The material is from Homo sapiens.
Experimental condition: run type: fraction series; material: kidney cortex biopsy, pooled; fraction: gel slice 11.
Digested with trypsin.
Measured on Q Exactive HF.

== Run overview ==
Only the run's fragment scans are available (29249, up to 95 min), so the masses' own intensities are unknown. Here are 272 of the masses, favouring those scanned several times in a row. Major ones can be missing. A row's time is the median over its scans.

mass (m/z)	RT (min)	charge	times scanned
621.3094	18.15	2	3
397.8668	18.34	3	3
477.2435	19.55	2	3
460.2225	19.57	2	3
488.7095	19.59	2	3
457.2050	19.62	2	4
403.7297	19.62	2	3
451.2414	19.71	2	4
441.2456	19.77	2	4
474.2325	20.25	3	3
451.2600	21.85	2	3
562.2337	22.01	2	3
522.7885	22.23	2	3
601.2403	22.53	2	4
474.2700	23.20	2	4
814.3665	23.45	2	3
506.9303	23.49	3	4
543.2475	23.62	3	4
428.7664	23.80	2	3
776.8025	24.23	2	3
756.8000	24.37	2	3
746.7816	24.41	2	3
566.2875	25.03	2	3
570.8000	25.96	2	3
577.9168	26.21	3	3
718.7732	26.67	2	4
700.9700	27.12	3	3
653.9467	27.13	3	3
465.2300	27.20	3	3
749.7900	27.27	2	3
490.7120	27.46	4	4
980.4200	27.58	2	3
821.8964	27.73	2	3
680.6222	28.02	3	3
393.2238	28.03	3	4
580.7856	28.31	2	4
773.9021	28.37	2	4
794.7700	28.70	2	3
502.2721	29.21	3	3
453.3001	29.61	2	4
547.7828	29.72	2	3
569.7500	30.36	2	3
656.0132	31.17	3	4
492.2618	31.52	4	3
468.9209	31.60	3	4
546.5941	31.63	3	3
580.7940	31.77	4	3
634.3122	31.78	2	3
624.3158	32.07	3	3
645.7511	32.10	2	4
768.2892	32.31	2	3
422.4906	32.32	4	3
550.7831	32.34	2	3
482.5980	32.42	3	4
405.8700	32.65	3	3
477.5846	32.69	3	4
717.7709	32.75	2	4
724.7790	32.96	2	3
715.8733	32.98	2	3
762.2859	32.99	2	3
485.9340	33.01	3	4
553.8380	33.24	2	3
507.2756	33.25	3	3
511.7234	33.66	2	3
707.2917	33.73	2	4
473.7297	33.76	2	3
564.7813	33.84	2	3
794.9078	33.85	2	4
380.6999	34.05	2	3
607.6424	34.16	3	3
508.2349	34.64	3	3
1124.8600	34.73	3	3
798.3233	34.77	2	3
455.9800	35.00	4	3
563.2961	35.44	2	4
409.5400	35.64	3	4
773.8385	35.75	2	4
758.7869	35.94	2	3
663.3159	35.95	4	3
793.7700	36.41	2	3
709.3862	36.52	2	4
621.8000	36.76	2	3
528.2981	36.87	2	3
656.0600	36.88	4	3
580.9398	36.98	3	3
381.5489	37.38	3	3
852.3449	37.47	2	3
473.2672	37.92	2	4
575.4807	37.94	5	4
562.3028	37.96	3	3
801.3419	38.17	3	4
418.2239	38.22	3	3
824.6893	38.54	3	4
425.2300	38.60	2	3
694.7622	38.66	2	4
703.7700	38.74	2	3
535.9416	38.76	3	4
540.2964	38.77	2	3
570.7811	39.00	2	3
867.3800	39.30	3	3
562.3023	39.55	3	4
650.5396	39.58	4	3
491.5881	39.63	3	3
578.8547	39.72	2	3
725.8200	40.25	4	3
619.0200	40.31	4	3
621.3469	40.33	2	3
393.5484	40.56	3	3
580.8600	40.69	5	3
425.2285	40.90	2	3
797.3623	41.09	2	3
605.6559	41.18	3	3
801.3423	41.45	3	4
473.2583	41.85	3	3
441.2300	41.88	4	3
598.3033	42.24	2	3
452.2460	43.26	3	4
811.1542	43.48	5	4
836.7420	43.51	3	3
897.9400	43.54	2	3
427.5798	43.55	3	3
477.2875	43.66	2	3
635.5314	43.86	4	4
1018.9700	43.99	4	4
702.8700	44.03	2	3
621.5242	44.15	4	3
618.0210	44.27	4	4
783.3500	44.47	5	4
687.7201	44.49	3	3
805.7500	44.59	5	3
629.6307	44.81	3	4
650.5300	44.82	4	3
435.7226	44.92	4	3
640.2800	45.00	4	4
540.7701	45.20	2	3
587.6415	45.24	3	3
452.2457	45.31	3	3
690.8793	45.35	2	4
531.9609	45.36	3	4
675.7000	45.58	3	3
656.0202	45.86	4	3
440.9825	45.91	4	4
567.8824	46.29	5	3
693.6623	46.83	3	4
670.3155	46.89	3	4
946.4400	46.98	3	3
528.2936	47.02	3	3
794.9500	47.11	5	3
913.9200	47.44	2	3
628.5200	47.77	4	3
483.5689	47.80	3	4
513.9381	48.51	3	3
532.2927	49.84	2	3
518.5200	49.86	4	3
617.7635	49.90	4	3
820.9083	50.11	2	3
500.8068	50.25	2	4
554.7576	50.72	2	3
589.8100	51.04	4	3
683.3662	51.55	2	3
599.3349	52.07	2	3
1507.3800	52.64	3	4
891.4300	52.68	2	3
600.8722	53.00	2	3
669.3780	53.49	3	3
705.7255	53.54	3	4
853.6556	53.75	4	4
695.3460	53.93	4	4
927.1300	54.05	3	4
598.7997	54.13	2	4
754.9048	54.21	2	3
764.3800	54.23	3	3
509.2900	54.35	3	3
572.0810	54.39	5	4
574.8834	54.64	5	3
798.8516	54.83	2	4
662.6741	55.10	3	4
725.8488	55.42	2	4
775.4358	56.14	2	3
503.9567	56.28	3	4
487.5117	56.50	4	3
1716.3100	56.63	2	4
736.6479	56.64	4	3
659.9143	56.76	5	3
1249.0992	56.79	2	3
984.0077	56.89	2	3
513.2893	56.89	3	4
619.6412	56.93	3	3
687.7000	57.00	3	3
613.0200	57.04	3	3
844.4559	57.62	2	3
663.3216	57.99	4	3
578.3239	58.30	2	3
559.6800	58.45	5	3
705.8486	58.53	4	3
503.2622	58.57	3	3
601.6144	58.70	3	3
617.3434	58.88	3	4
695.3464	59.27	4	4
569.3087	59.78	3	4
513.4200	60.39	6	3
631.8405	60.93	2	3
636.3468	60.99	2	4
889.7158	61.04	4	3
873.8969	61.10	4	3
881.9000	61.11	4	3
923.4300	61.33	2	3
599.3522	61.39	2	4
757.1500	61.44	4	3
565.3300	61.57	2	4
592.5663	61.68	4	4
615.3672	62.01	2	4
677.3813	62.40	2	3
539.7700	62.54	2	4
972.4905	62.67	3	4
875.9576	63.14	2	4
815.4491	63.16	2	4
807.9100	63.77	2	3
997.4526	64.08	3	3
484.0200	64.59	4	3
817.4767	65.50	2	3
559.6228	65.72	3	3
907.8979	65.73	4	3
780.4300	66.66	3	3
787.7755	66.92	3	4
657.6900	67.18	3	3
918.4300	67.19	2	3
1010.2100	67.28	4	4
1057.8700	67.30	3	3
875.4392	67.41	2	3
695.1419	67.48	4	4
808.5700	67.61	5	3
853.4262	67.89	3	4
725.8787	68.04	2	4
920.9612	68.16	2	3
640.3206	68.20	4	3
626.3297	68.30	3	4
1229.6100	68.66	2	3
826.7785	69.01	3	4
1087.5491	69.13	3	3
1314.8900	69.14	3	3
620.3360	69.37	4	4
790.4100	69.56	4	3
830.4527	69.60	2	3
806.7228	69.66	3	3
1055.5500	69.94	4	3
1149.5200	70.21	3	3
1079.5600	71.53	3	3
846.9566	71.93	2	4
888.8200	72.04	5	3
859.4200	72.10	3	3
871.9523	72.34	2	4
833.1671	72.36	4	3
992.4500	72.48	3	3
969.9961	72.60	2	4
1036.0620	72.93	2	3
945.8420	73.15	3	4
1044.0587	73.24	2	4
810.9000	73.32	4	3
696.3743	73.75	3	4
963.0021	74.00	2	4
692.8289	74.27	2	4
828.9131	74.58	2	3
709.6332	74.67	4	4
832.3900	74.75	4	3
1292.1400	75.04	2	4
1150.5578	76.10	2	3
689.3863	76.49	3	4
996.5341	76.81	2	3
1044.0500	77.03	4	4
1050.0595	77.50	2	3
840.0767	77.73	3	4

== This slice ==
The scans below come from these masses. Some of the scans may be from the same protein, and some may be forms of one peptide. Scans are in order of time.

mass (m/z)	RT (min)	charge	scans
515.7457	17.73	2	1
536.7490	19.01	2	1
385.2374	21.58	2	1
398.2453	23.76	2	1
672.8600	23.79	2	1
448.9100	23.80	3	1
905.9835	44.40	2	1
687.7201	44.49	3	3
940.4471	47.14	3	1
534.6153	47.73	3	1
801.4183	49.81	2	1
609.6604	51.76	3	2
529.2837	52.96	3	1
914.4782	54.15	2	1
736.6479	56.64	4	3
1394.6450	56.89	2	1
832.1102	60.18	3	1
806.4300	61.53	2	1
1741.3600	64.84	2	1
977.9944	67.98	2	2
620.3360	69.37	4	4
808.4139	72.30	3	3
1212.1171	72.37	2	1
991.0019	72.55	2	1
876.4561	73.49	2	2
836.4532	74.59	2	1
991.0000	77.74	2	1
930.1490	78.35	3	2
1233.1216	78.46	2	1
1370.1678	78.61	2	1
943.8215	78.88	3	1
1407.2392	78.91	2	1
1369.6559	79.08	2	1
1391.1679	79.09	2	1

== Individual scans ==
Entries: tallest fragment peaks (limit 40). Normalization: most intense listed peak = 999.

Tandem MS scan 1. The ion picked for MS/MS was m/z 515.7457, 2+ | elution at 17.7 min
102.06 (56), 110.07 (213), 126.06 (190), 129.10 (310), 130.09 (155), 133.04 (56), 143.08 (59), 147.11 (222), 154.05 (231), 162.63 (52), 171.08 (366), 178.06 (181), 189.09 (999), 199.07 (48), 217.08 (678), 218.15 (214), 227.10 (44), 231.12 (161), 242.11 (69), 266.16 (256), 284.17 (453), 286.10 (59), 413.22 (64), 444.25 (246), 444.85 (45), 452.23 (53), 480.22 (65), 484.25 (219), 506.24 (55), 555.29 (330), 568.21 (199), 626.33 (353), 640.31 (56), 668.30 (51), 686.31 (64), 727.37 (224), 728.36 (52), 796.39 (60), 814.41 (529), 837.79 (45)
Peptide call: SESTAAAEHK
Conf.: 99%
Peak assignments:
102.06,immonium E
110.07,immonium H
129.10,y1-H2O
130.09,y1-NH3
143.08,int. AA
147.11,y1
189.09,a2
199.07,b2-H2O
217.08,b2
266.16,y2-H2O
284.17,y2
286.10,b3-H2O
413.22,y3
484.25,y4
555.29,y5
626.33,y6
727.37,y7
796.39,y8-H2O
814.41,y8

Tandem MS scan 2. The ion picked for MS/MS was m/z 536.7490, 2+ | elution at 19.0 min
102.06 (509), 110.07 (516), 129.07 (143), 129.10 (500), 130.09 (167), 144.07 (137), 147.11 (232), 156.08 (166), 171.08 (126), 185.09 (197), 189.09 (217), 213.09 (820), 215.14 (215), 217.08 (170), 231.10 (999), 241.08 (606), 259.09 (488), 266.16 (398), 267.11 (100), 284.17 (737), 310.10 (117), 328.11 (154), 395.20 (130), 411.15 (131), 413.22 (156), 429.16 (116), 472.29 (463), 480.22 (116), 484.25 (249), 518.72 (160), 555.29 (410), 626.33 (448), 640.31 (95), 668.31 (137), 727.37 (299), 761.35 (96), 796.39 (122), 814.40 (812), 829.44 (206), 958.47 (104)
Against scan 1, this peptide measures about 42.01 Da heavier. Recurring here: that scan's y1, y2, y3, y4, y5, y6, y7 and y8. Moved by the same mass: that scan's b2 to 259.09.
Peptide call: (+42.01)-SESTAAAEHK
Conf.: 90%
Peak assignments:
102.06,a1
110.07,immonium H
129.10,y1-H2O
130.09,y1-NH3
147.11,y1
171.08,int. ST-H2O
189.09,int. ST
217.08,int. ES
231.10,a2
241.08,b2-H2O
259.09,b2
266.16,y2-H2O
267.11,int. EH
284.17,y2
328.11,b3-H2O
395.20,y3-H2O
413.22,y3
429.16,b4-H2O
484.25,y4
555.29,y5
626.33,y6
727.37,y7
796.39,y8-H2O
814.40,y8

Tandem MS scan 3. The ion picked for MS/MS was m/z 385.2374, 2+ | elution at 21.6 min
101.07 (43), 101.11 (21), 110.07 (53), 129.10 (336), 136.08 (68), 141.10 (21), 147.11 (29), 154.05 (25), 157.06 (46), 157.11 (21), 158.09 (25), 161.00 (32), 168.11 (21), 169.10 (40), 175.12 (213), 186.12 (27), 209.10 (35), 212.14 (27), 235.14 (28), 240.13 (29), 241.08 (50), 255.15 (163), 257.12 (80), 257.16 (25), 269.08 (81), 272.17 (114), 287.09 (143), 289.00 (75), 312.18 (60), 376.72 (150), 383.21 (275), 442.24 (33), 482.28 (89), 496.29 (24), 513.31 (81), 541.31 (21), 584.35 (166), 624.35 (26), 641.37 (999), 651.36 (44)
Peptide call: KGAQLPR
Conf.: 99%
Peak assignments:
101.07,immonium Q
101.11,a1
157.11,y1-H2O
158.09,y1-NH3
168.11,b2-H2O
169.10,b2-NH3
175.12,y1
186.12,b2
240.13,b3-NH3
255.15,y2-NH3
257.12,int. GAQ
257.16,b3
272.17,y2
376.72,precursor-NH3++
496.29,y4-NH3
513.31,y4
584.35,y5
624.35,y6-NH3
641.37,y6

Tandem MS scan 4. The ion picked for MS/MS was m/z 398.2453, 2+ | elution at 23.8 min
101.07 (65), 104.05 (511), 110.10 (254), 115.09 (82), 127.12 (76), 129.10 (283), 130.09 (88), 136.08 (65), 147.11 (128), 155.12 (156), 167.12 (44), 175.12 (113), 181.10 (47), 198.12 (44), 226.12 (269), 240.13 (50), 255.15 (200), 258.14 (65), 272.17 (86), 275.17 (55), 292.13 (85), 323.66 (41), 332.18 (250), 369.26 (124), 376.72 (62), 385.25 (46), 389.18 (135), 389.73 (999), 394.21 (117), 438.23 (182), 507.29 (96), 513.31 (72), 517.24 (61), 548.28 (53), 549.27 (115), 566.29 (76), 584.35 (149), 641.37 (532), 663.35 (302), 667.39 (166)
Against scan 3, the neutral mass is about 26.02 Da heavier. The peaks in common include that scan's y1, y2, y4, y5 and y6.
Peptide call: (+26.02)-KGAQLPR
Conf.: 90%
Peak assignments:
101.07,immonium Q
127.12,a1
155.12,b1
175.12,y1
255.15,y2-NH3
272.17,y2
385.25,y3
389.73,precursor-NH3++
394.21,b4-NH3
507.29,b5-NH3
513.31,y4
584.35,y5
641.37,y6

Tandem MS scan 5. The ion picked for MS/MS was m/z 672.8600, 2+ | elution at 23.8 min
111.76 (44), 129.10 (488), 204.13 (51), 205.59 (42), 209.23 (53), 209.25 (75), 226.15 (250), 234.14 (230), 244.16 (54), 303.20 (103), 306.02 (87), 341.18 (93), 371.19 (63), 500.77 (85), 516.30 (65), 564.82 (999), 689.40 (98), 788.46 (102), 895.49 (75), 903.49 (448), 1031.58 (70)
Peptide call: TDPKDVARVESK
Conf.: 99%
Peak assignments:
129.10,y1-H2O
226.15,int. PK
234.14,y2
341.18,int. DPK
516.30,y9++
564.82,y10++
689.40,y6
788.46,y7
903.49,y8
1031.58,y9

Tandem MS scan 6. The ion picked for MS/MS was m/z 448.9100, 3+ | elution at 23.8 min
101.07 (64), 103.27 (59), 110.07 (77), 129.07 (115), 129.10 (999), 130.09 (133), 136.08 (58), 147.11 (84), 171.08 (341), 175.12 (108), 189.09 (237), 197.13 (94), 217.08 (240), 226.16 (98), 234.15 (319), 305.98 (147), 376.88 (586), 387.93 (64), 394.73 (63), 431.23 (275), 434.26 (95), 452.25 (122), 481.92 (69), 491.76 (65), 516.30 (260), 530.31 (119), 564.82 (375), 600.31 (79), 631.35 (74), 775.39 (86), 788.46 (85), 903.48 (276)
Same neutral mass as scan 5, at another charge and at about the same time. Recurring here: scan 5's y2, y7, y8, y9++ and y10++.
Peptide call: TDPKDVARVESK
Conf.: 99%
Peak assignments:
129.10,y1-H2O
130.09,y1-NH3
147.11,y1
189.09,a2
217.08,b2
234.15,y2
376.88,y10+++
394.73,y7++
452.25,y8++
491.76,b9++
516.30,y9++
564.82,y10++
788.46,y7
903.48,y8

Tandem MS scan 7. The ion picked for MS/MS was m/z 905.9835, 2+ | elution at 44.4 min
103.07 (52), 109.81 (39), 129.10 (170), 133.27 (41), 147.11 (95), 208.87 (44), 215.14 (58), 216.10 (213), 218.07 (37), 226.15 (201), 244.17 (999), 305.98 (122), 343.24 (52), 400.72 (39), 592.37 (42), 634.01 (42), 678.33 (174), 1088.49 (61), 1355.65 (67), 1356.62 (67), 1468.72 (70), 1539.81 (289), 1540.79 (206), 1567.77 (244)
Peptide call: LEGEDSARETPIGLVPK
Conf.: 90%
Peak assignments:
129.10,y1-H2O
147.11,y1
215.14,a2
226.15,y2-H2O
244.17,y2
343.24,y3
678.33,b13++
1088.49,b10
1355.65,b13
1468.72,b14

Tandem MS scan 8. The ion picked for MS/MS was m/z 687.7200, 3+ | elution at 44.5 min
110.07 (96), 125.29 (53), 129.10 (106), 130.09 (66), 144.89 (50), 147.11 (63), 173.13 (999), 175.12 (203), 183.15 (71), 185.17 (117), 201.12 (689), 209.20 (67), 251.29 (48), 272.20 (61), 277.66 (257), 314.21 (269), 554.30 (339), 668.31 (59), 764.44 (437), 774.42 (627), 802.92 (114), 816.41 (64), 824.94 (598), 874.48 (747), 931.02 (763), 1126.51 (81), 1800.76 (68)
Peptide call: TVIVTPSQRDTVPLPPGGAR
Conf.: 90%
Peak assignments:
173.13,a2
175.12,y1
201.12,b2
277.66,y6++
314.21,b3
554.30,y6
764.44,y8
774.42,y15++
824.94,y16++
874.48,y17++
931.02,y18++

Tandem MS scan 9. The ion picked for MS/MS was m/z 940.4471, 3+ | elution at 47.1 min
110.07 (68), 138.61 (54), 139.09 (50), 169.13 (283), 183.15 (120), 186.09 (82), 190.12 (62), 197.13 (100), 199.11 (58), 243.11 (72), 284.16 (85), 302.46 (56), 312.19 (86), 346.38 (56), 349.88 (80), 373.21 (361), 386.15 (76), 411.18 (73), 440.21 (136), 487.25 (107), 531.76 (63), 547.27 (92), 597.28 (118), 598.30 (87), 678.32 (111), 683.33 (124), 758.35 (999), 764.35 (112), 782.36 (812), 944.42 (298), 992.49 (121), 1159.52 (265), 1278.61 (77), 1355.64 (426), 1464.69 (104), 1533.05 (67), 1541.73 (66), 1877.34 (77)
Peptide call: C(+57.02)LHSVGQPLTGQGEPVSQWPC(+71.04)NPEK
Conf.: 75%
Peak assignments:
110.07,immonium H
169.13,int. PV-CO
186.09,int. GQ
197.13,int. PV
243.11,int. GQG
284.16,int. PVS
312.19,int. PLT
373.21,y3
386.15,int. PC(+71.04)N
411.18,b3
440.21,b8++
487.25,y4
547.27,b10++
597.28,b5
598.30,int. PVSQW
678.32,y11++
758.35,y6
764.35,b7-H2O
782.36,b7
944.42,y7
992.49,b9
1159.52,y9
1278.61,b12
1355.64,y11
1464.69,b14

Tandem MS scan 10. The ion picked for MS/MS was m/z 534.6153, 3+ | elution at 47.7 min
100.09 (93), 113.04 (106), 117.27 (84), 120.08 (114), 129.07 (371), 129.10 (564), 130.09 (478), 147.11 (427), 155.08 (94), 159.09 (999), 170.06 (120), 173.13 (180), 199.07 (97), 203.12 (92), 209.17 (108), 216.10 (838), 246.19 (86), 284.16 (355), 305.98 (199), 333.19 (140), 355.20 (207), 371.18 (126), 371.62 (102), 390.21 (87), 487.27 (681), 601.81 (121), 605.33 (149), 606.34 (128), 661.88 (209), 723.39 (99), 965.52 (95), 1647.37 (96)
Peptide call: TNLAM(+15.99)MRPALPGWK
Conf.: 45%
Competing matches: TNLAMM(+15.99)RPALPGWK (40%)
Peak assignments for the first candidate:
129.10,y1-H2O
130.09,y1-NH3
147.11,y1
155.08,int. PG
159.09,immonium W
199.07,b2-NH3
216.10,b2
333.19,y2
390.21,y3
487.27,y4
601.81,y10++

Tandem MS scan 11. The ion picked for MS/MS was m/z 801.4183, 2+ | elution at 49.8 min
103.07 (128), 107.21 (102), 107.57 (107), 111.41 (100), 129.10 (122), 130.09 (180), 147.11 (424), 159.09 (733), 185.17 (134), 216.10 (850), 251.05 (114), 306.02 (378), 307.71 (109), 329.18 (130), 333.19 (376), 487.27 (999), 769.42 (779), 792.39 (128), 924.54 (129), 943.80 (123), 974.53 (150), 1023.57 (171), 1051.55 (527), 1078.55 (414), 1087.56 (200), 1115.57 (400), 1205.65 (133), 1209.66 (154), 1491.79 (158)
Peptide call: TNLAM(+15.99)MRPALPGWK
Conf.: 65%
Competing matches: TNLAMM(+15.99)RPALPGWK (25%)
Peak assignments for the first candidate:
129.10,y1-H2O
130.09,y1-NH3
147.11,y1
159.09,immonium W
216.10,b2
329.18,b3
333.19,y2
487.27,y4
769.42,precursor-CH4SO++
924.54,y8
1115.57,b10
1205.65,b12-CH4SO
1209.66,y11-CH4SO

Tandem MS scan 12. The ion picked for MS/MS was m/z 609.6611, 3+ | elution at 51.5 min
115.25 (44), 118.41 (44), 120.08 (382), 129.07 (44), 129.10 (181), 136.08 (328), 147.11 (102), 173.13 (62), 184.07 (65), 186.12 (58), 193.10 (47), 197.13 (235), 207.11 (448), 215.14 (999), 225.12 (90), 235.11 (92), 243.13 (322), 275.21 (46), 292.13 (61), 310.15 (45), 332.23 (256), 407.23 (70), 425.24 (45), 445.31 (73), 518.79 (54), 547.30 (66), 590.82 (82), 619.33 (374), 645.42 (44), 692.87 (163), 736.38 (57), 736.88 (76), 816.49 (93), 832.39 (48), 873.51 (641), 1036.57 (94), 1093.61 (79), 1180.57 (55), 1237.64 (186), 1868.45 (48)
Peptide call: EIISFGSGYGGNSLLGKK
Conf.: 99%
Peak assignments:
120.08,immonium F
129.10,y1-H2O
136.08,immonium Y
147.11,y1
186.12,int. GK
207.11,int. SF-CO
215.14,a2
225.12,b2-H2O
235.11,int. SF
243.13,b2
275.21,y2
292.13,int. SFG
332.23,y3
425.24,b4-H2O
445.31,y4
518.79,y10++
547.30,y11++
590.82,y12++
619.33,y13++
645.42,y6
692.87,y14++
736.38,y15++
736.88,y15++ iso1
816.49,y8
873.51,y9
1036.57,y10
1093.61,y11
1237.64,y13

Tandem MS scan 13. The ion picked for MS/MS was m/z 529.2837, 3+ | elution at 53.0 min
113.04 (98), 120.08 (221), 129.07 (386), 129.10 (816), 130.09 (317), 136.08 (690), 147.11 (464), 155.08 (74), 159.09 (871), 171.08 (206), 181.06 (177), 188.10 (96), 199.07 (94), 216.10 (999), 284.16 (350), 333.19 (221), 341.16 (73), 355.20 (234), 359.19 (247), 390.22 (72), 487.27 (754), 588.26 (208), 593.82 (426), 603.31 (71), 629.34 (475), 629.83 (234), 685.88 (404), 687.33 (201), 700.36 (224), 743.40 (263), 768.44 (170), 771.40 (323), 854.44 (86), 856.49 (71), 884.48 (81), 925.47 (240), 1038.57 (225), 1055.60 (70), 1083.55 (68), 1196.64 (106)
Peptide call: TNLAMMRPALPGWK
Conf.: 99%
Peak assignments:
129.10,y1-H2O
130.09,y1-NH3
147.11,y1
155.08,int. PG
159.09,immonium W
188.10,a2
199.07,b2-NH3
216.10,b2
333.19,y2
341.16,int. PGW
390.22,y3
487.27,y4
593.82,y10++
629.34,y11++
685.88,y12++
768.44,y7
1038.57,y9-NH3
1055.60,y9
1196.64,b11

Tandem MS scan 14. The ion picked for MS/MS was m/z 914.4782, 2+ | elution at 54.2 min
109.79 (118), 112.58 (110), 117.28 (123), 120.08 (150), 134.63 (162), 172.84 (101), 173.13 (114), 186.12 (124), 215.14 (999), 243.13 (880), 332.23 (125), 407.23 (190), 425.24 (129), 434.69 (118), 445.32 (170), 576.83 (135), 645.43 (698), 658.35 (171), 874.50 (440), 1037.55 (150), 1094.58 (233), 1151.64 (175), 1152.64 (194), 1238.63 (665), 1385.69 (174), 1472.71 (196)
Against scan 12, the neutral mass is about 0.98 Da heavier. Shared peaks include scan 12's b2, y3, y4 and y6. Shifted by that mass: scan 12's y9 to 874.50, y10 to 1037.55, y11 to 1094.58, y13 to 1238.63.
Peptide call: EIISFGSGYGGN(+0.98)SLLGKK
Conf.: 98%
Peak assignments:
120.08,immonium F
186.12,int. GK
215.14,a2
243.13,b2
332.23,y3
425.24,b4-H2O
445.32,y4
645.43,y6
874.50,y9
1037.55,y10
1094.58,y11
1238.63,y13
1385.69,y14
1472.71,y15

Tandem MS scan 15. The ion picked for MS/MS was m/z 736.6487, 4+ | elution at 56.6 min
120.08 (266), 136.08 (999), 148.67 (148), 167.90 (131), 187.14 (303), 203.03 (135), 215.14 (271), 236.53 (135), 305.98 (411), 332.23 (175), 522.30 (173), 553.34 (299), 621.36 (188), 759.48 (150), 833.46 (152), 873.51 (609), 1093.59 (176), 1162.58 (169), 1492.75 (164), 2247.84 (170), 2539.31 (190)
Relative to scan 12, the neutral mass is about 1116.60 Da heavier. Recurring here: that scan's y3, y9 and y11.
Peptide call: TLIGHVPDQREIISFGSGYGGNSLLGKK
Conf.: 90%
Peak assignments:
120.08,immonium F
136.08,immonium Y
187.14,a2
215.14,b2
332.23,y3
522.30,b5
621.36,b6
759.48,y7
833.46,b8
873.51,y9
1093.59,y11

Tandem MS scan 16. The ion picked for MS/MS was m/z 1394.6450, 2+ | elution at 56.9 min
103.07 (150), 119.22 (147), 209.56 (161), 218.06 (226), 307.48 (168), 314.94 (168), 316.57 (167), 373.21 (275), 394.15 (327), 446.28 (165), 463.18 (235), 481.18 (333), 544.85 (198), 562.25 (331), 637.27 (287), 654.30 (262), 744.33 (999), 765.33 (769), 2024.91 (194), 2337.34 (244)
Peptide call: C(+39.99)LHSVGQPLTGQGEPVSQWPC(+57.02)NPEK
Conf.: 40%
Peak assignments:
373.21,y3
394.15,b3
463.18,b4-H2O
481.18,b4
562.25,b5-H2O
637.27,b6
744.33,y6
765.33,b7

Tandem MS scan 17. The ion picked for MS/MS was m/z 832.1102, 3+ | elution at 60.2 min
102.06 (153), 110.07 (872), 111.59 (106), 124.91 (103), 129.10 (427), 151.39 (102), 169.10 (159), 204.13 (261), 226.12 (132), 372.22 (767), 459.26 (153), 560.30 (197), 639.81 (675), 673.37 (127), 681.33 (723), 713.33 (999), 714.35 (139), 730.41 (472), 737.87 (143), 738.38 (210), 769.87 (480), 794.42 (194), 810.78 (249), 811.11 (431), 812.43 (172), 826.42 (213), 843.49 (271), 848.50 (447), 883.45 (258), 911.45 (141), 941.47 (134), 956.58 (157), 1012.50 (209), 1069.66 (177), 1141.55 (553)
Peptide call: LARDEGWLAEHM(+15.99)LILGITSPAGK
Conf.: 99%
Peak assignments:
102.06,immonium E
110.07,immonium H
129.10,y1-H2O
169.10,int. PA
204.13,y2
226.12,int. PAG
372.22,y4
459.26,y5
560.30,y6
639.81,b11++
713.33,b12++
730.41,y8
769.87,b13++
810.78,precursor-CH4SO+++
811.11,precursor-CH4SO+++ iso1
826.42,b14++
843.49,y9
911.45,b16++
941.47,b8
956.58,y10
1012.50,b9
1069.66,y11
1141.55,b10

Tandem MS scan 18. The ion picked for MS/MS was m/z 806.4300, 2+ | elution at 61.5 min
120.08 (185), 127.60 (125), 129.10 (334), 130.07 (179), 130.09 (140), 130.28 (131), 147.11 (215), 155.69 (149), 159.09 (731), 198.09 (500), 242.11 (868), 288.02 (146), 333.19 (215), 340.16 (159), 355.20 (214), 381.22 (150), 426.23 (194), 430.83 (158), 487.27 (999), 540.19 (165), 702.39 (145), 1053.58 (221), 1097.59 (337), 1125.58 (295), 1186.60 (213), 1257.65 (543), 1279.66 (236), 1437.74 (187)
Peptide call: (+26.02)-TNLAMMRPALPGWK
Conf.: 35%
Peak assignments:
129.10,y1-H2O
130.09,y1-NH3
147.11,y1
159.09,immonium W
242.11,b2
333.19,y2
355.20,b3
426.23,b4
487.27,y4
1097.59,a10
1125.58,b10
1257.65,y11
1279.66,b12

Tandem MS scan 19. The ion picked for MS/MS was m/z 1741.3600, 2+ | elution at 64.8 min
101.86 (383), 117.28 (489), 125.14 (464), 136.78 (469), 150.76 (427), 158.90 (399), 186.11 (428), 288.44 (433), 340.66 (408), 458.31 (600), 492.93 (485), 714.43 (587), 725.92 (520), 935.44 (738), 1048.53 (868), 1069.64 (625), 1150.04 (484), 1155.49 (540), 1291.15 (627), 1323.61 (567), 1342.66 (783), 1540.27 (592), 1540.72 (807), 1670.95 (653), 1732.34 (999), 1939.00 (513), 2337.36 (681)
Peptide call: LC(+57.02)QPEGIHIC(+57.02)DGTEAENTATLTLLEQQGLIR via the M+1 peak
Conf.: 90%
Peak assignments:
458.31,y4
714.43,y6
935.44,b8
1048.53,b9
1069.64,y9
1540.27,y28++
1540.72,b28++
1670.95,y15
1732.34,precursor-NH3++

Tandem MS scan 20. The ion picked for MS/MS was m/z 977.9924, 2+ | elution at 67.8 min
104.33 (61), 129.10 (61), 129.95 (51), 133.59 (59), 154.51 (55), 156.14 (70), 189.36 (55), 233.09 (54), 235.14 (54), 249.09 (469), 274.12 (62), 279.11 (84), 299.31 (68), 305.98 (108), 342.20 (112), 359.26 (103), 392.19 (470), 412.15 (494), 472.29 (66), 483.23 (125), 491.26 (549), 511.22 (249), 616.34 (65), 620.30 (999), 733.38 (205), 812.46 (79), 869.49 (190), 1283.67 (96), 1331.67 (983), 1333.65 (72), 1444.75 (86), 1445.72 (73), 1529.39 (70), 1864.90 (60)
Peptide call: TM(+15.99)YVLPFSMGPVGSPLSR
Conf.: 90%
Peak assignments:
249.09,b2
412.15,b3
472.29,y4
483.23,a4
511.22,b4
616.34,y6
812.46,y8
869.49,y9
1331.67,y13
1444.75,y14

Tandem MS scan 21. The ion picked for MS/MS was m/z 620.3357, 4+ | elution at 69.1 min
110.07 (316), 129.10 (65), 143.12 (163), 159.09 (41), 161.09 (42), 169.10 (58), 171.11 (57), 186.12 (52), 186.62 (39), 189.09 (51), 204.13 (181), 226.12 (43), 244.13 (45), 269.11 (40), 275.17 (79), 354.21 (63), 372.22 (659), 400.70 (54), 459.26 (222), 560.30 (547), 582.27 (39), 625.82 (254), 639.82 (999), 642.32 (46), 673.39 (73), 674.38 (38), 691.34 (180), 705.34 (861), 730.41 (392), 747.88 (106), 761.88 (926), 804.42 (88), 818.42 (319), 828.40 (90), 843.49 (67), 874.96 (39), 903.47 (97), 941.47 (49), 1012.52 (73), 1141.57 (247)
Compared with scan 17, this peptide measures about 16.00 Da lighter. The peaks in common include scan 17's b10, b11++, y2, y4, y5, y6, y8 and y9. Moved by the same mass, divided by the ion's charge: that scan's b12++ to 705.34, b13++ to 761.88, b14++ to 818.42, b16++ to 903.47.
Peptide call: LARDEGWLAEHMLILGITSPAGK
Conf.: 99%
Peak assignments:
110.07,immonium H
129.10,y1-H2O
143.12,int. LG-CO
159.09,immonium W
161.09,int. TS-CO
169.10,int. PA
171.11,int. LG
186.12,y2-H2O
186.62,y4++
189.09,int. TS
204.13,y2
226.12,int. PAG
269.11,int. HM
275.17,y3
354.21,y4-H2O
372.22,y4
459.26,y5
560.30,y6
639.82,b11++
642.32,b6
673.39,y7
705.34,b12++
730.41,y8
761.88,b13++
818.42,b14++
828.40,b7
843.49,y9
874.96,b15++
903.47,b16++
1012.52,b9
1141.57,b10

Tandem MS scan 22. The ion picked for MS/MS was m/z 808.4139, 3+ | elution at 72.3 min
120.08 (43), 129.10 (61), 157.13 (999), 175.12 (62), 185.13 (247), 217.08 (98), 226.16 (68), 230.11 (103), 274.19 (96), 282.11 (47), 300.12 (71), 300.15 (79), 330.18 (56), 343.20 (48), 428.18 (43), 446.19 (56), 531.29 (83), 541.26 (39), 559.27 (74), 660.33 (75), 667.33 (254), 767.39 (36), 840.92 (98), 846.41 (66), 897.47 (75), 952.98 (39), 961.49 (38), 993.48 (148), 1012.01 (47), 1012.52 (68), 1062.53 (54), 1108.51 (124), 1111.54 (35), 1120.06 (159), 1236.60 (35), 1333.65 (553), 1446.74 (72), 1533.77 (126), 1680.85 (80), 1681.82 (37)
Peptide call: AIDTTQLFSLPKDFWEQEVR
Conf.: 99%
Peak assignments:
120.08,immonium F
157.13,a2
175.12,y1
185.13,b2
217.08,int. DT
226.16,int. PK
230.11,int. TQ
274.19,y2
300.15,b3
343.20,int. TQL
446.19,int. DTTQ
531.29,y4
660.33,y5
667.33,y10++
767.39,y12++
840.92,y13++
846.41,y6
897.47,y14++
952.98,y15-NH3++
961.49,y15++
993.48,y7
1012.01,y16++
1012.52,y16++ iso1
1062.53,y17++
1108.51,y8
1111.54,y18-NH3++
1120.06,y18++
1236.60,y9
1333.65,y10
1446.74,y11
1533.77,y12
1680.85,y13

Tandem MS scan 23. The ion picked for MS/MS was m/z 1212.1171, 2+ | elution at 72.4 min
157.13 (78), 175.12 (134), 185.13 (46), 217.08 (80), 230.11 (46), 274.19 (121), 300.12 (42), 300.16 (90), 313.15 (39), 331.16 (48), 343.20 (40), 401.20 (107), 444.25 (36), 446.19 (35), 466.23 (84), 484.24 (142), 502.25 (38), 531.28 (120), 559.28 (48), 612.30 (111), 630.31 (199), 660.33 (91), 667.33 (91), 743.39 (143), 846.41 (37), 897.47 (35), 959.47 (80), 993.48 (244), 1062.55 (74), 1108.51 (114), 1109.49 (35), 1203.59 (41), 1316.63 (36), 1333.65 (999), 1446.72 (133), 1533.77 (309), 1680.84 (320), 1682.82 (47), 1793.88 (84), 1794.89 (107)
Same neutral mass as scan 22, in a different charge state and at about the same time. Shared peaks include scan 22's y8, y10, y10++, y11, y12, y13, y14++ and y17++.
Peptide call: AIDTTQLFSLPKDFWEQEVR
Conf.: 99%
Peak assignments:
157.13,a2
175.12,y1
185.13,b2
217.08,int. DT
230.11,int. TQ
274.19,y2
300.16,b3
313.15,int. TTQ-H2O
331.16,int. TTQ
343.20,int. TQL
401.20,b4
444.25,int. TTQL
446.19,int. DTTQ
484.24,b5-H2O
502.25,b5
531.28,y4
612.30,b6-H2O
630.31,b6
660.33,y5
667.33,y10++
743.39,b7
846.41,y6
897.47,y14++
959.47,b9-H2O
993.48,y7
1062.55,y17++
1108.51,y8
1203.59,precursor-NH3++
1316.63,y10-NH3
1333.65,y10
1446.72,y11
1533.77,y12
1680.84,y13

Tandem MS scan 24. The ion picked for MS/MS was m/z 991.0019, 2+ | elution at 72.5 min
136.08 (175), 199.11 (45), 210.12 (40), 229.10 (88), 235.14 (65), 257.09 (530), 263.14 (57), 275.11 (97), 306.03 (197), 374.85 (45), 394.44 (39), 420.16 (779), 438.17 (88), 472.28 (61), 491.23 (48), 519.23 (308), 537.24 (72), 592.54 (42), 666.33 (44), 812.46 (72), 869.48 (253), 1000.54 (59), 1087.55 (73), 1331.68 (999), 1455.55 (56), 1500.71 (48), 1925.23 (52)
Relative to scan 20, the neutral mass is about 26.02 Da heavier. The peaks in common include scan 20's y4, y8, y9 and y13. Moved by the same mass: scan 20's b2 to 275.11, b3 to 438.17, b4 to 537.24.
Peptide call: (+26.02)-TM(+15.99)YVLPFSMGPVGSPLSR
Conf.: 85%
Peak assignments:
136.08,immonium Y
235.14,int. YV-CO
257.09,b2-H2O
263.14,int. YV
275.11,b2
420.16,b3-H2O
438.17,b3
472.28,y4
519.23,b4-H2O
537.24,b4
666.33,y13++
812.46,y8
869.48,y9
1000.54,y10
1087.55,y11
1331.68,y13

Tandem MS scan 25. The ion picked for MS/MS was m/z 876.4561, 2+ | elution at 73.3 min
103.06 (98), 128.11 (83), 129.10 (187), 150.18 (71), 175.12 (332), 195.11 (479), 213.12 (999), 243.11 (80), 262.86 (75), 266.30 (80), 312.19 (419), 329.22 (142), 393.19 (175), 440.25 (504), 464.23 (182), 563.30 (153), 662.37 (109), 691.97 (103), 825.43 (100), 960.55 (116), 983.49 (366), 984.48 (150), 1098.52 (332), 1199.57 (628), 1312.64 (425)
Peptide call: (+42.01)-IGVQLTDSAYVVASMR
Conf.: 90%
Peak assignments:
128.11,a1
175.12,y1
195.11,b2-H2O
213.12,b2
312.19,b3
393.19,y3
440.25,b4
464.23,y4
563.30,y5
662.37,y6
825.43,y7
983.49,y9
1098.52,y10
1199.57,y11
1312.64,y12

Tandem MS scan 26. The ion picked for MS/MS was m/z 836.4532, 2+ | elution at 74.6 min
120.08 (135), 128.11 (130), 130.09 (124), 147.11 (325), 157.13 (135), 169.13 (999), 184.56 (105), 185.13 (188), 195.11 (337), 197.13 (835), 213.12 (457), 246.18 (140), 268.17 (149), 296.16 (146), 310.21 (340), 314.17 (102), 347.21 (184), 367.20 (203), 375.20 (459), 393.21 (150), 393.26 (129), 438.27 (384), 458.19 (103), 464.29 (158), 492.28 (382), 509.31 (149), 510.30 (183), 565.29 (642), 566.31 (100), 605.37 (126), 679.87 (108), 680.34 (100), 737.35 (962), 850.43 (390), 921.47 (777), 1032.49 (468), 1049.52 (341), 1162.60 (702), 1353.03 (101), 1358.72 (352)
Peptide call: (+42.01)-LGTPVLQALGDGDFVK
Conf.: 75%
Peak assignments:
120.08,immonium F
128.11,a1
130.09,y1-NH3
147.11,y1
169.13,int. PV-CO
185.13,a2
195.11,b2-H2O
197.13,int. PV
213.12,b2
246.18,y2
296.16,b3-H2O
310.21,int. PVL
314.17,b3
393.21,b4-H2O
393.26,y3
438.27,int. PVLQ
492.28,b5-H2O
509.31,int. PVLQA
510.30,b5
565.29,y5
605.37,b6-H2O
679.87,y13++
680.34,y6
737.35,y7
850.43,y8
921.47,y9
1032.49,y10-NH3
1049.52,y10
1162.60,y11
1358.72,y13

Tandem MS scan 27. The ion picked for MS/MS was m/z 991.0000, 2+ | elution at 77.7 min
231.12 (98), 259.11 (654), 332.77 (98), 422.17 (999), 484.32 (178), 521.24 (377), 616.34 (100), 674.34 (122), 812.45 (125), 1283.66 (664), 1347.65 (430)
Peptide call: (+26.02)-TMYVLPFSM(+15.99)GPVGSPLSR
Conf.: 40%
Peak assignments:
231.12,a2
259.11,b2
422.17,b3
521.24,b4
616.34,y6
674.34,y13++
812.45,y8
1283.66,y13-CH4SO
1347.65,y13

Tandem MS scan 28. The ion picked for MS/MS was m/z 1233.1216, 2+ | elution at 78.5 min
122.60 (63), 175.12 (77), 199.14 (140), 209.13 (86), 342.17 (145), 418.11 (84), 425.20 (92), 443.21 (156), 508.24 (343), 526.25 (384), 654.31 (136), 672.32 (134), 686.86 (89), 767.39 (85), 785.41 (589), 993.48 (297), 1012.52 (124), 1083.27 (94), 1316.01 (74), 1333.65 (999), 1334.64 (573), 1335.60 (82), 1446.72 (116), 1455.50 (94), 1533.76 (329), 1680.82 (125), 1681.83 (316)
Peptide call: (+42.01)-AIDTTQLFSLPKDFWEQEVR
Conf.: 40%
Peak assignments:
175.12,y1
199.14,a2
209.13,b2-H2O
342.17,b3
425.20,b4-H2O
443.21,b4
526.25,b5-H2O
654.31,b6-H2O
672.32,b6
767.39,y12++
785.41,b7
993.48,y7
1333.65,y10
1446.72,y11
1533.76,y12
1680.82,y13

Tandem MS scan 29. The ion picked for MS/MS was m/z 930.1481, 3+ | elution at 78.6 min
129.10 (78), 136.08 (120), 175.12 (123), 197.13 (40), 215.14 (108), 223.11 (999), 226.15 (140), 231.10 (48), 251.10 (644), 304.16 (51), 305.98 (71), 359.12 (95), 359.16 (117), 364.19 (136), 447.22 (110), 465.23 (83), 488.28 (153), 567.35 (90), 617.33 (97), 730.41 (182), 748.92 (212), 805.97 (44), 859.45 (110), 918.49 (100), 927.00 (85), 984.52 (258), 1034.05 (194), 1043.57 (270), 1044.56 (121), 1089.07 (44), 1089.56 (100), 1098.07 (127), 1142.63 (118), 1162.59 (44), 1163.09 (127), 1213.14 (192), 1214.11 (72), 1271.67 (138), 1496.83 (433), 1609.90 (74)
Peptide call: SYLTEQVN(+0.98)QDLPKEVLAELEALER
Conf.: 95%
Peak assignments:
136.08,immonium Y
175.12,y1
197.13,int. LT-H2O
215.14,int. LT
223.11,a2
226.15,int. PK
231.10,int. TE
251.10,b2
304.16,y2
359.12,int. N(+0.98)QD
359.16,int. TEQ
364.19,b3
447.22,b4-H2O
465.23,b4
488.28,y4
567.35,int. PKEVL
617.33,y5
730.41,y6
748.92,y13++
859.45,y7
918.49,y16-NH3++
927.00,y16++
984.52,y17++
1034.05,y18++
1043.57,y9
1089.07,y19-H2O++
1089.56,y19-NH3++
1098.07,y19++
1142.63,y10
1162.59,y20++
1213.14,y21++
1271.67,y11
1496.83,y13
1609.90,y14

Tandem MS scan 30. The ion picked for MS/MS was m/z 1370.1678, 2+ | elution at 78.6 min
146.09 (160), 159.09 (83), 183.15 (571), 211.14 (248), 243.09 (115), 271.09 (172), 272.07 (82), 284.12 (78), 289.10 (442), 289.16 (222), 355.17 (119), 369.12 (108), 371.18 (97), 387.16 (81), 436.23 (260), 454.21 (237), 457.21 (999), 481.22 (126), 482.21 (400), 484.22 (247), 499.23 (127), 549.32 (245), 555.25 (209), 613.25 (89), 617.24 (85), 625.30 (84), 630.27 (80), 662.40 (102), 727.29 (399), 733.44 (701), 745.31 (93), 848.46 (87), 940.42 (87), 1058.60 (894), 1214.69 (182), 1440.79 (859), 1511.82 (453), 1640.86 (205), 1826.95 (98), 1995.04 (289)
Peptide call: QC(+57.02)PIMDPAWEAPEGVPIDAIIFGGR
Conf.: 99%
Peak assignments:
159.09,immonium W
183.15,int. PI-CO
211.14,int. PI
271.09,b2-H2O
272.07,b2-NH3
284.12,int. DPA
289.10,b2
289.16,y3
355.17,int. PAW
369.12,b3-NH3
371.18,int. C(+57.02)PI
387.16,int. AWE
436.23,y4
457.21,int. PIMD
481.22,b4-H2O
482.21,b4-NH3
484.22,int. PAWE
499.23,b4
549.32,y5
555.25,int. PAWEA
613.25,b5-NH3
625.30,int. PIMDPA
630.27,b5
662.40,y6
727.29,b6-H2O
733.44,y7
745.31,b6
848.46,y8
1058.60,y10
1214.69,y12
1440.79,y14
1511.82,y15
1640.86,y16
1826.95,y17
1995.04,y19

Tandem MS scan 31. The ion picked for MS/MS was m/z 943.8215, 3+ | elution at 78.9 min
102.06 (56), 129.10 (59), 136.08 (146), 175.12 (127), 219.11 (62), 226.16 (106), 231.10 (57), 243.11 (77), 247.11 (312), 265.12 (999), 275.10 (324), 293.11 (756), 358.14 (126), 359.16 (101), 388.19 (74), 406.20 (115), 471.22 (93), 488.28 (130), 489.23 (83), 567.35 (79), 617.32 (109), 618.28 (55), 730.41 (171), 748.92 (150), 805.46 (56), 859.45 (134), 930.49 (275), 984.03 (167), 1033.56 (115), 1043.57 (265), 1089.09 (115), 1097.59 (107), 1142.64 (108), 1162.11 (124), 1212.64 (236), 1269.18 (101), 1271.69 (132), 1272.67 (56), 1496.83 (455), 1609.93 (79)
Relative to scan 29, this peptide measures about 41.02 Da heavier. Recurring here: scan 29's y6, y7, y9, y10, y11, y13, y13++ and y14.
Peptide call: (+42.01)-SYLTEQVNQDLPKEVLAELEALER
Conf.: 85%
Peak assignments:
102.06,a1
136.08,immonium Y
175.12,y1
226.16,int. PK
231.10,int. TE
243.11,int. NQ
265.12,a2
275.10,b2-H2O
293.11,b2
358.14,int. NQD
359.16,int. TEQ
388.19,b3-H2O
406.20,b3
471.22,int. EQVN
488.28,y4
489.23,b4-H2O
567.35,int. PKEVL
617.32,y5
618.28,b5-H2O
730.41,y6
748.92,y13++
805.46,y14++
859.45,y7
930.49,y8
984.03,y17++
1033.56,y18++
1043.57,y9
1097.59,y19++
1142.64,y10
1162.11,y20++
1212.64,y21++
1269.18,y22++
1271.69,y11
1496.83,y13
1609.93,y14

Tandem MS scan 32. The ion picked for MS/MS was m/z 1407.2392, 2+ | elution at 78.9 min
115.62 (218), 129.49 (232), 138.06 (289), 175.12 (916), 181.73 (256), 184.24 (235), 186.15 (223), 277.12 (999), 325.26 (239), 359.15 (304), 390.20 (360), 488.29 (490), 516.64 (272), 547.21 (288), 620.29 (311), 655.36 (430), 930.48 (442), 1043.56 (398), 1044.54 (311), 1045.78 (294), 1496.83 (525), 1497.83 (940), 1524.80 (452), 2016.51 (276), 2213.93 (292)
Peptide call: (+26.02)-SYLTEQVNQDLPKEVLAELEALER
Conf.: 35%
Peak assignments:
175.12,y1
277.12,b2
390.20,b3
488.29,y4
620.29,b5
930.48,y8
1043.56,y9
1496.83,y13
1497.83,y13 iso1
1524.80,b13-H2O

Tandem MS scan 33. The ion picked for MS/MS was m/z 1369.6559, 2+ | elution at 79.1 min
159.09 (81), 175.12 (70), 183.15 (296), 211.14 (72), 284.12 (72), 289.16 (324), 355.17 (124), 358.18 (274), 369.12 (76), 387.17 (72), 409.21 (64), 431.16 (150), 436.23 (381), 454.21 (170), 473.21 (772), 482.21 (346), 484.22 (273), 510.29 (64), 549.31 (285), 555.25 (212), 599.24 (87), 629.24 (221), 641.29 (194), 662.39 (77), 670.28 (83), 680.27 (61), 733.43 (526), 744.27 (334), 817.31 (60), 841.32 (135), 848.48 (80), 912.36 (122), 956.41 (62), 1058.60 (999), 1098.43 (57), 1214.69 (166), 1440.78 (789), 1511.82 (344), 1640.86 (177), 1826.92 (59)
Relative to scan 30, the neutral mass is about 1.02 Da lighter. The peaks in common include scan 30's y5, y6, y7, y10, y12, y14, y15 and y16. Shifted by that mass: scan 30's b5 to 629.24, b6 to 744.27.
Peptide call: (-17.03)-QC(+57.02)PIM(+15.99)DPAWEAPEGVPIDAIIFGGR
Conf.: 99%
Peak assignments:
159.09,immonium W
175.12,y1
183.15,int. PI-CO
211.14,int. PI
284.12,int. DPA
289.16,y3
355.17,int. PAW
358.18,int. PIM(+15.99)
369.12,b3
387.17,int. AWE
431.16,int. M(+15.99)DPA
436.23,y4
454.21,a4
473.21,int. PIM(+15.99)D
482.21,b4
484.22,int. PAWE
510.29,int. PIDAI
549.31,y5
555.25,int. PAWEA
629.24,b5
641.29,int. PIM(+15.99)DPA
662.39,y6
680.27,b6-CH4SO
733.43,y7
744.27,b6
841.32,b7
912.36,b8
1058.60,y10
1098.43,b9
1214.69,y12
1440.78,y14
1511.82,y15
1640.86,y16

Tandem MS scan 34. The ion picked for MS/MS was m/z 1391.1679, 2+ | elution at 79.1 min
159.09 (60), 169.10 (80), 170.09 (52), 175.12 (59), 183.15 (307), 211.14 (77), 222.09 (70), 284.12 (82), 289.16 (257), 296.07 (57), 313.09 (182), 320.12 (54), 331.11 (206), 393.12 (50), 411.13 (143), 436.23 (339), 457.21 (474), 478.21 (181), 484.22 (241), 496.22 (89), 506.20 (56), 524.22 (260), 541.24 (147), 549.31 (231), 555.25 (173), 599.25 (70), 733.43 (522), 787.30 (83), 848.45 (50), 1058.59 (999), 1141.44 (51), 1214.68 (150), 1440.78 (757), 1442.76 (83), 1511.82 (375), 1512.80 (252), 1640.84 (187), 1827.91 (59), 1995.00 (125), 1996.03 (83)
Compared with scan 30, this peptide measures about 42.00 Da heavier. The peaks in common include that scan's y7, y8, y10, y12, y14, y15, y16 and y19. Shifted by that mass: that scan's b2 to 331.11, b4 to 541.24, b6 to 787.30.
Peptide call: (+42.01)-QC(+57.02)PIMDPAWEAPEGVPIDAIIFGGR
Conf.: 85%
Peak assignments:
159.09,immonium W
169.10,int. PA
175.12,y1
183.15,int. PI-CO
211.14,int. PI
284.12,int. DPA
289.16,y3
313.09,b2-H2O
331.11,b2
411.13,b3-NH3
436.23,y4
457.21,int. PIMD
484.22,int. PAWE
524.22,b4-NH3
541.24,b4
549.31,y5
555.25,int. PAWEA
733.43,y7
787.30,b6
848.45,y8
1058.59,y10
1214.68,y12
1440.78,y14
1511.82,y15
1640.84,y16
1995.00,y19

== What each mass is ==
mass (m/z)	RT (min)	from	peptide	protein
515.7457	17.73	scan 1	SESTAAAEHK	PCK2
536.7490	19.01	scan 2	(+42.01)-SESTAAAEHK	PCK2
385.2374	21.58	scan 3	KGAQLPR	PCK2
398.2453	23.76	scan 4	(+26.02)-KGAQLPR	PCK2
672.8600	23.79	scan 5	TDPKDVARVESK	PCK2
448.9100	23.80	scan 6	TDPKDVARVESK	PCK2
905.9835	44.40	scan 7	LEGEDSARETPIGLVPK	PCK2
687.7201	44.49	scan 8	TVIVTPSQRDTVPLPPGGAR	PCK2
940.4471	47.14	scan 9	C(+57.02)LHSVGQPLTGQGEPVSQWPC(+71.04)NPEK (uncertain)	PCK2, if the peptide is right
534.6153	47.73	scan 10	TNLAM(+15.99)MRPALPGWK (site uncertain)	PCK2
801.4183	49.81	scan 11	TNLAM(+15.99)MRPALPGWK (site uncertain)	PCK2
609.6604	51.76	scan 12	EIISFGSGYGGNSLLGKK	PCK2 (or a close relative)
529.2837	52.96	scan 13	TNLAMMRPALPGWK	PCK2
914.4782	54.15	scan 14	EIISFGSGYGGN(+0.98)SLLGKK	PCK2 (or a close relative)
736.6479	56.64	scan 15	TLIGHVPDQREIISFGSGYGGNSLLGKK	PCK2
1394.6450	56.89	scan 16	C(+39.99)LHSVGQPLTGQGEPVSQWPC(+57.02)NPEK (only a guess)	PCK2, if the peptide is right
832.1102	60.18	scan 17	LARDEGWLAEHM(+15.99)LILGITSPAGK	PCK2
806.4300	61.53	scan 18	(+26.02)-TNLAMMRPALPGWK (only a guess)	PCK2, if the peptide is right
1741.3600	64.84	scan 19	LC(+57.02)QPEGIHIC(+57.02)DGTEAENTATLTLLEQQGLIR via the M+1 peak	PCK2
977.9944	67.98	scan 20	TM(+15.99)YVLPFSMGPVGSPLSR	PCK2
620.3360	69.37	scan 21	LARDEGWLAEHMLILGITSPAGK	PCK2
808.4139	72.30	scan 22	AIDTTQLFSLPKDFWEQEVR	PCK2
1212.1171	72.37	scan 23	AIDTTQLFSLPKDFWEQEVR	PCK2
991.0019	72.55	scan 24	(+26.02)-TM(+15.99)YVLPFSMGPVGSPLSR	PCK2
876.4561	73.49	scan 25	(+42.01)-IGVQLTDSAYVVASMR	PCK2
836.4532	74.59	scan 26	(+42.01)-LGTPVLQALGDGDFVK (uncertain)	PCK2, if the peptide is right
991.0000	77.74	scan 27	(+26.02)-TMYVLPFSM(+15.99)GPVGSPLSR (only a guess)	PCK2, if the peptide is right
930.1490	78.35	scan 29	SYLTEQVN(+0.98)QDLPKEVLAELEALER	PCK2
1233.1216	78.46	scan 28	(+42.01)-AIDTTQLFSLPKDFWEQEVR (only a guess)	PCK2, if the peptide is right
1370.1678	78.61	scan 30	QC(+57.02)PIMDPAWEAPEGVPIDAIIFGGR	PCK2
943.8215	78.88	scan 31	(+42.01)-SYLTEQVNQDLPKEVLAELEALER	PCK2
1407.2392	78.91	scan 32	(+26.02)-SYLTEQVNQDLPKEVLAELEALER (only a guess)	PCK2, if the peptide is right
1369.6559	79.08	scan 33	(-17.03)-QC(+57.02)PIM(+15.99)DPAWEAPEGVPIDAIIFGGR	PCK2
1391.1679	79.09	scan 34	(+42.01)-QC(+57.02)PIMDPAWEAPEGVPIDAIIFGGR	PCK2

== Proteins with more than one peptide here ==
- Scans 1, 2, 3, 4, 5, 6, 7, 8, 10, 11, 12, 13, 14, 15, 17, 19, 20, 21, 22, 23, 24, 25, 29, 30, 31, 33 and 34: 15 peptides of Phosphoenolpyruvate carboxykinase [GTP], mitochondrial (PCK2, Q16822). These scans cover residues 54-84, 97-128, 156-189, 235-262, 272-294, 309-322, 430-454, 480-489, 522-528, 562-578, 589-608 and 612-635 of its 640 residues. 1 of the peptides could also come from a close relative. Scans 9, 16, 18, 26, 27, 28 and 32 may belong here too.